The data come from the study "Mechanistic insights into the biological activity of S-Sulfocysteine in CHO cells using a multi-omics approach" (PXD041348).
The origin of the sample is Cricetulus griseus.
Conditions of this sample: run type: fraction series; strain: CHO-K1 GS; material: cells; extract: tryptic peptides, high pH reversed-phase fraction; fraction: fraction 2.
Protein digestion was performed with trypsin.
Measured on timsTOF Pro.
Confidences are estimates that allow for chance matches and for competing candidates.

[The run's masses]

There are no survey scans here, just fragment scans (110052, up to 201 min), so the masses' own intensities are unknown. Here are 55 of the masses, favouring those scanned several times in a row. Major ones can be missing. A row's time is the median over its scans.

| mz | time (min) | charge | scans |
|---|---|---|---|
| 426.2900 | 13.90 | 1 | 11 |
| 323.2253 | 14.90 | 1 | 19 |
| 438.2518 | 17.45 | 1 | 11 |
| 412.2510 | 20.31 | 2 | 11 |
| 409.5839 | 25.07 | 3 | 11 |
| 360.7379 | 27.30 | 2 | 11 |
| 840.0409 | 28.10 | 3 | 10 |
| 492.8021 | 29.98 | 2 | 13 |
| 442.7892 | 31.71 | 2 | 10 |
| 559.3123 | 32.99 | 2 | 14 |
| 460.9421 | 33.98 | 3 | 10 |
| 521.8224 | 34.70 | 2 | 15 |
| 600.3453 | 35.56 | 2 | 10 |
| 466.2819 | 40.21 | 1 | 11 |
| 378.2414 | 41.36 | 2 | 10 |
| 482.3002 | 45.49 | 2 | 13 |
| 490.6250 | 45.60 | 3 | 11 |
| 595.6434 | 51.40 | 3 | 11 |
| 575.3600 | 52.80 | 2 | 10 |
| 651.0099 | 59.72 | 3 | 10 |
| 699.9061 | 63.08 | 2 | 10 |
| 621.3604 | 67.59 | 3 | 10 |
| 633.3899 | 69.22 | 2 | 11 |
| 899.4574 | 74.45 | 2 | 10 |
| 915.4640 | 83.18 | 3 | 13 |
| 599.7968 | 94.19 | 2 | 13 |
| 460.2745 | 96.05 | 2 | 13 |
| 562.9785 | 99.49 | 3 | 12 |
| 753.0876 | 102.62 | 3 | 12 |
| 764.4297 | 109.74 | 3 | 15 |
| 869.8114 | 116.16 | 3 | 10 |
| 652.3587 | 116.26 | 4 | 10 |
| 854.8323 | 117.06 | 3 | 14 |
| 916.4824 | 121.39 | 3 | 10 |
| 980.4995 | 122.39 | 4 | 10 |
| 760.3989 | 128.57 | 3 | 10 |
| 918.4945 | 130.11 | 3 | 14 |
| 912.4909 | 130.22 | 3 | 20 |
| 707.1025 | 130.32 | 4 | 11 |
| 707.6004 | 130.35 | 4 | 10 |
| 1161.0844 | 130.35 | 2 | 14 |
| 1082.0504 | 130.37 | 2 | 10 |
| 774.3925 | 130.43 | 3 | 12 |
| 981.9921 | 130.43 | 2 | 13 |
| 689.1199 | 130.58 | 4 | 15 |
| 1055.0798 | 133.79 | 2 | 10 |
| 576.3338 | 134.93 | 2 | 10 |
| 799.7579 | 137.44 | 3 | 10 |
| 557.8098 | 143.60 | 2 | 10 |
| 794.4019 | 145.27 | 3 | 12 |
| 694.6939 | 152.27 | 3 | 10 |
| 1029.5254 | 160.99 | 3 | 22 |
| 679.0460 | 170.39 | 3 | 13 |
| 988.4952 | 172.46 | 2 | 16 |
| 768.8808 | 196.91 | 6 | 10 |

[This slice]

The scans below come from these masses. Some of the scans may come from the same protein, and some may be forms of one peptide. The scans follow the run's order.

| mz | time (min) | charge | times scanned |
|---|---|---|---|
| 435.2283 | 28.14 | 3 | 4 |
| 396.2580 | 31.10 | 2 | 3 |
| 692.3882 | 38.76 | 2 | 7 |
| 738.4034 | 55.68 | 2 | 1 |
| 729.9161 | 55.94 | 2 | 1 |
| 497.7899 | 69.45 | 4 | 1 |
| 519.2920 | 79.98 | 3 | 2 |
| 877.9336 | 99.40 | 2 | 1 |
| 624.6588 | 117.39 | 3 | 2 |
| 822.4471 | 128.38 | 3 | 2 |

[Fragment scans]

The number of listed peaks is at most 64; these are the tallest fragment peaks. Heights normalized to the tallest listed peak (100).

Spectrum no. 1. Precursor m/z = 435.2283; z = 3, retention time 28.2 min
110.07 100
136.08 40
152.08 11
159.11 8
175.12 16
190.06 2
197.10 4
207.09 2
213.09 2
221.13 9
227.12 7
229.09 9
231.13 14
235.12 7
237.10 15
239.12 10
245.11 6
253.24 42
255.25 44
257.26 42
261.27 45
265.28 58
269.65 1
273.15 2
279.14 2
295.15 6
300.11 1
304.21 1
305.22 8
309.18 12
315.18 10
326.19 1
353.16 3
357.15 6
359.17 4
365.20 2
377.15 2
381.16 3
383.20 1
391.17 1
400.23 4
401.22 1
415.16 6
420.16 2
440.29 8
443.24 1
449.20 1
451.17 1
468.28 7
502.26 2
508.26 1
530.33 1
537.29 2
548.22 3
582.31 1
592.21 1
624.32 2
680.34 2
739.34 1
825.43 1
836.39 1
Possible sequences:
* [TMTpro]-YPDSHQPR - 99%
Peak identities: {"immonium H": 110.07, "immonium Y": 136.08, "y1": 175.12, "y3-NH3": 383.20, "y3": 400.23, "a1": 440.29, "b1": 468.28, "y4": 537.29, "y5": 624.32, "b3": 680.34, "y6": 739.34, "y7": 836.39}

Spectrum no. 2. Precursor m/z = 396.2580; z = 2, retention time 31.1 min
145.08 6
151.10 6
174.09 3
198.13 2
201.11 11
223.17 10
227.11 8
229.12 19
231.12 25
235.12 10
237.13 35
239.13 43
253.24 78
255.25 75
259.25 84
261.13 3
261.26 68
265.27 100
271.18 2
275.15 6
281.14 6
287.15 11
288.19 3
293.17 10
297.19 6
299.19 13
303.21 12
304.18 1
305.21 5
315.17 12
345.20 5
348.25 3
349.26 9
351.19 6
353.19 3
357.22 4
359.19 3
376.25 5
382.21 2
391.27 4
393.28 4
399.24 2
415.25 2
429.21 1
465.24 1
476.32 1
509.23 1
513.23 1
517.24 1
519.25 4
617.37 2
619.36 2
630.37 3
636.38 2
Possible sequences: none found

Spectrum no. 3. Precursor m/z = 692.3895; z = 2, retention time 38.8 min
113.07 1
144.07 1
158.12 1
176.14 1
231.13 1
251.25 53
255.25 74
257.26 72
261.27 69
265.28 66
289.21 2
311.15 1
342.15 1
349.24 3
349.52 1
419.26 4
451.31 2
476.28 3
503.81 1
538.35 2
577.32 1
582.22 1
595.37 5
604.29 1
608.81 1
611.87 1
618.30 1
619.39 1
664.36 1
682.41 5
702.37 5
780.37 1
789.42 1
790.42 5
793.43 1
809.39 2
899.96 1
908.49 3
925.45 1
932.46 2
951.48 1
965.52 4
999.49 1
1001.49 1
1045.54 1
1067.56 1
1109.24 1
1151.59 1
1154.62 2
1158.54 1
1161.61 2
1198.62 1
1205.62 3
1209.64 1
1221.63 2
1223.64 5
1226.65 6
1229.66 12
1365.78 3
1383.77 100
Possible sequences:
* [TMTpro]-NGPESGSK[TMTpro] - 90%
Peak identities: {"b1": 419.26, "y1": 451.31, "b2": 476.28, "y2": 538.35, "y3": 595.37, "y4": 682.41, "b4": 702.37, "y5-H2O": 793.43, "y6": 908.49, "y7": 965.52, "parent": 1383.77}

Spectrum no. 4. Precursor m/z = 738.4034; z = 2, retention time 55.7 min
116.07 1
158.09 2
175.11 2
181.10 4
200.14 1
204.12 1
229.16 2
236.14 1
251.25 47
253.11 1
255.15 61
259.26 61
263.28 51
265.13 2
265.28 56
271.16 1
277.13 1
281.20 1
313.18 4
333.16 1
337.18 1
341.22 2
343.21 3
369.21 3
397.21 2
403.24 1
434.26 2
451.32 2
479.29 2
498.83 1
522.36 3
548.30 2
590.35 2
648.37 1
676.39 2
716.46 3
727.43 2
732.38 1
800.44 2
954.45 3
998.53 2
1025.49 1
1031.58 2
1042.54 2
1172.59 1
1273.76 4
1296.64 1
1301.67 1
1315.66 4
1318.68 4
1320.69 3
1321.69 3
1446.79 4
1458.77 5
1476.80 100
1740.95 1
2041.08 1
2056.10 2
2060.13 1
Possible sequences:
* [TMTpro]-ENGAYDAK[TMTpro] - 90%
Peak identities: {"b1": 434.26, "y1": 451.32, "y2": 522.36, "b2": 548.30, "y4": 800.44, "b6": 954.45, "b7": 1025.49, "y7": 1042.54}

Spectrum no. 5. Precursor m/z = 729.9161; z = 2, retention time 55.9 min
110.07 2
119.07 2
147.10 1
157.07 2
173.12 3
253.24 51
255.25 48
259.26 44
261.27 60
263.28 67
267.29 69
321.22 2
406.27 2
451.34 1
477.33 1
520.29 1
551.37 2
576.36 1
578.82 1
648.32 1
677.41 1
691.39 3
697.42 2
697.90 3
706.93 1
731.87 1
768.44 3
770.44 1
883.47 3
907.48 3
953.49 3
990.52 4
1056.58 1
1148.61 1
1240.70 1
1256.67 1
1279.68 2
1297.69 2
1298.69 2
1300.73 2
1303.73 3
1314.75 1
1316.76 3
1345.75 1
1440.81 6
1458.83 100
Possible sequences:
* [TMTpro]-TVADSETK[TMTpro] - 90%
Peak identities: {"b1": 406.27, "a2": 477.33, "b3": 576.36, "b4": 691.39, "y4": 768.44, "y5": 883.47, "b6": 907.48, "b7-H2O": 990.52, "parent": 1458.83}

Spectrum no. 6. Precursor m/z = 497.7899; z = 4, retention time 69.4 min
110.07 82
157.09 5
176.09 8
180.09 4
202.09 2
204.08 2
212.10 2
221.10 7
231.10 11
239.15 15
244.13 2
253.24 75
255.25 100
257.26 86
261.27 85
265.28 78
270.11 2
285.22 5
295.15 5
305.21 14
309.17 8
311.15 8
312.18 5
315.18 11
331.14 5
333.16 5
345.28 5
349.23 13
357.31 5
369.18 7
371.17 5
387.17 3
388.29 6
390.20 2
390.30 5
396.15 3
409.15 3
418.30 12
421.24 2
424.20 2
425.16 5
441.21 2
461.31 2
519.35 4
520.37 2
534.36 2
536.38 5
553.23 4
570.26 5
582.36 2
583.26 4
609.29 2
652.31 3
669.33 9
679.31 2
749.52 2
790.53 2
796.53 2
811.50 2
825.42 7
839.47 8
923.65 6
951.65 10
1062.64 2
Possible sequences:
* [TMTpro]-ITK[TMTpro]PDGVVEEHR - 99%
Peak identities: {"immonium H": 110.07, "internal PDG": 270.11, "y2-NH3": 295.15, "whole tag": 305.21, "y2": 312.18, "internal PDGV": 369.18, "a1": 390.30, "internal EEH": 396.15, "b1": 418.30, "y3-NH3": 424.20, "y3": 441.21, "b2": 519.35, "y4-NH3": 553.23, "y4": 570.26, "b5^2": 582.36, "y5-NH3": 652.31, "y5": 669.33, "y7": 825.42, "a3": 923.65, "b3": 951.65}

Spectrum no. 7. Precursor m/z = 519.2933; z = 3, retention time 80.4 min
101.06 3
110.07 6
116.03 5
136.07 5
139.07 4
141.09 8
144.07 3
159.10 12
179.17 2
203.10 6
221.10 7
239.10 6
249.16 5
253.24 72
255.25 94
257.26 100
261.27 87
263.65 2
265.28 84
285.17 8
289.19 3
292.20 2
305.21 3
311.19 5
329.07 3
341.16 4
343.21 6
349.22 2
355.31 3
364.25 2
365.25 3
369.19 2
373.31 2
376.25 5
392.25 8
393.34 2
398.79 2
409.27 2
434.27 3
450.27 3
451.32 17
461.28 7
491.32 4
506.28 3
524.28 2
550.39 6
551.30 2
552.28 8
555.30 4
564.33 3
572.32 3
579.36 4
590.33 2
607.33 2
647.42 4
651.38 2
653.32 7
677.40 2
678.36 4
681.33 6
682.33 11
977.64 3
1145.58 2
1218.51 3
Possible sequences:
* [TMTpro]-SC[Carbamidomethyl]EIDPVK[TMTpro] - 90%
Peak identities: {"whole tag": 305.21, "a1": 364.25, "b1": 392.25, "y1": 451.32, "a2": 524.28, "y2": 550.39, "b2": 552.28, "a3": 653.32, "b3": 681.33}

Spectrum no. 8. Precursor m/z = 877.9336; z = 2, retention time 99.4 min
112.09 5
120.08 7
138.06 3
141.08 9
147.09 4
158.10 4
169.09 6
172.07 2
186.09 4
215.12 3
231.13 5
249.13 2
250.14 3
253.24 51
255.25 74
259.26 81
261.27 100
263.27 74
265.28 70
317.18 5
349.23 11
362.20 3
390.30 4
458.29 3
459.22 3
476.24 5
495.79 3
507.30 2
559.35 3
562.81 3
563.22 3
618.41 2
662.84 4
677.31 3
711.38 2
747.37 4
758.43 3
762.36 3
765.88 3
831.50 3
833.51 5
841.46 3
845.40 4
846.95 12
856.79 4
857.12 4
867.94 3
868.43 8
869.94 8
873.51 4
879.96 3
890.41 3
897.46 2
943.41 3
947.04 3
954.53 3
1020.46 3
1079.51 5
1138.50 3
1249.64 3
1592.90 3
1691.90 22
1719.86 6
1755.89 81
Possible sequences: unknown

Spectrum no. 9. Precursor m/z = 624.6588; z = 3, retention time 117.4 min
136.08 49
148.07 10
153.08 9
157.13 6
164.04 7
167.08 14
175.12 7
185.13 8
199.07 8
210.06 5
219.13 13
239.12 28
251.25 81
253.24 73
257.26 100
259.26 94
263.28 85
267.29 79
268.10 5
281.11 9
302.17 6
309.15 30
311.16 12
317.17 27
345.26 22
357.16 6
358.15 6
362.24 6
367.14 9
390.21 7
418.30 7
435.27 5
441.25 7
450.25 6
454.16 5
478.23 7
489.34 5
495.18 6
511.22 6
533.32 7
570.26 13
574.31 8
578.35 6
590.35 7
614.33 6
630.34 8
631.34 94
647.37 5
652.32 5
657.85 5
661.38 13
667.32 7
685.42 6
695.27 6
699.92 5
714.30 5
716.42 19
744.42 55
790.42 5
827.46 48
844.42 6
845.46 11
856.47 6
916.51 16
Possible sequences: none found

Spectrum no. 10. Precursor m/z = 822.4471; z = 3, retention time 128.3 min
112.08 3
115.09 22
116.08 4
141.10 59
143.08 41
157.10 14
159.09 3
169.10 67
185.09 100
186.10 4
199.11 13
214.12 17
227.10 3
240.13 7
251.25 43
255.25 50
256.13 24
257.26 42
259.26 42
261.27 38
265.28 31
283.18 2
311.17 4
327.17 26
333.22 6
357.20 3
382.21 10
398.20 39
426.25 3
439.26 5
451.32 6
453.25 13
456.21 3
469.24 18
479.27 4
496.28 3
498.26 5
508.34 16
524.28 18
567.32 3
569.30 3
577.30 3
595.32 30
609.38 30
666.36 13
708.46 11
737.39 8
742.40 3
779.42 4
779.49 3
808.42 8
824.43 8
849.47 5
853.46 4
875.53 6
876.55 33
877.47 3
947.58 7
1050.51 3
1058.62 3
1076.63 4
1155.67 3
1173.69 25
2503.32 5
Possible sequences:
* [Acetyl]-AAAAAAPAAAAAAAAASPEAPAVTGK[TMTpro] - 99%
Peak identities: {"a2": 157.10, "b2": 185.09, "internal AAA": 214.12, "internal AAP": 240.13, "b3": 256.13, "internal AAAP": 311.17, "b4": 327.17, "internal PAAAA": 382.21, "b5": 398.20, "y1": 451.32, "internal PAAAAA": 453.25, "b6": 469.24, "y2": 508.34, "y3": 609.38, "y4": 708.46, "b10": 779.42, "y5": 779.49, "y6": 876.55, "y7": 947.58, "y8-H2O": 1058.62, "y8": 1076.63, "y9-H2O": 1155.67, "y9": 1173.69}

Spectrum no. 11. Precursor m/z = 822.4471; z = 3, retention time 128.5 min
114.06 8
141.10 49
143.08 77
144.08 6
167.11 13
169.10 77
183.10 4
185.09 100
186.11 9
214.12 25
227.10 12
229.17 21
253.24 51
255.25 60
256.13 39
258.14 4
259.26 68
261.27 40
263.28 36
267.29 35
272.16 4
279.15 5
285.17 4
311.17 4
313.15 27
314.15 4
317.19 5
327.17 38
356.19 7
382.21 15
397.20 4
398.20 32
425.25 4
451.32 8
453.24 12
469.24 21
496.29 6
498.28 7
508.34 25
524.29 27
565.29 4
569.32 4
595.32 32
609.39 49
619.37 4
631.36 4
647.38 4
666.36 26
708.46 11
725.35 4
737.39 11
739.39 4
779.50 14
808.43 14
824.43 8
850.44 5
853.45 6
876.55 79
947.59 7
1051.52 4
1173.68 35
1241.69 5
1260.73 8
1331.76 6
Same precursor as scan 10 and at about the same time. Shared peaks include that scan's y1, y2, y3, y4, y5, y6, y7 and y9.
Possible sequences:
* [Acetyl]-AAAAAAPAAAAAAAAASPEAPAVTGK[TMTpro] - 99%
Peak identities: {"b1": 114.06, "b2": 185.09, "internal AAA": 214.12, "b3": 256.13, "internal AVT": 272.16, "internal AAAP": 311.17, "b4": 327.17, "b5": 398.20, "y1": 451.32, "internal PAAAAA": 453.24, "b6": 469.24, "y2": 508.34, "y3": 609.39, "y4": 708.46, "y5": 779.50, "b11": 850.44, "y6": 876.55, "y7": 947.59, "y9": 1173.68, "y10": 1260.73, "y11": 1331.76}

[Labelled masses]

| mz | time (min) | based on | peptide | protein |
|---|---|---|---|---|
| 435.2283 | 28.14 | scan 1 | [TMTpro]-YPDSHQPR | Hax1 |
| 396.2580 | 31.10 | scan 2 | not assigned | - |
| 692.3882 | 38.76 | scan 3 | [TMTpro]-NGPESGSK[TMTpro] | Med17 |
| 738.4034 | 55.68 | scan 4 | [TMTpro]-ENGAYDAK[TMTpro] | Cops3 |
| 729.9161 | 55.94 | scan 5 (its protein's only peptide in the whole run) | [TMTpro]-TVADSETK[TMTpro] | GLAST (rests on one peptide) |
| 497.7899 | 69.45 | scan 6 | [TMTpro]-ITK[TMTpro]PDGVVEEHR | Hax1 |
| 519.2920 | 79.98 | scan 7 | [TMTpro]-SC[Carbamidomethyl]EIDPVK[TMTpro] | Rasa2 |
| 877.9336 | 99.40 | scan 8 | not assigned | - |
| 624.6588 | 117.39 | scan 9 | not assigned | - |
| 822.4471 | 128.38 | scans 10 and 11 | [Acetyl]-AAAAAAPAAAAAAAAASPEAPAVTGK[TMTpro] | Rasa2 |

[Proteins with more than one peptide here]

- Scans 1 and 6: 2 peptides of HCLS1-associated protein X-1 (Hax1, A0A3L7IGC1). These scans cover residues 130-137 and 214-225 of its 277 residues.
- Scans 7, 10 and 11: 2 peptides of Ras GTPase-activating protein 2 (Rasa2, A0A8C2LKN9). These scans cover residues 2-27 and 441-448 of its 854 residues.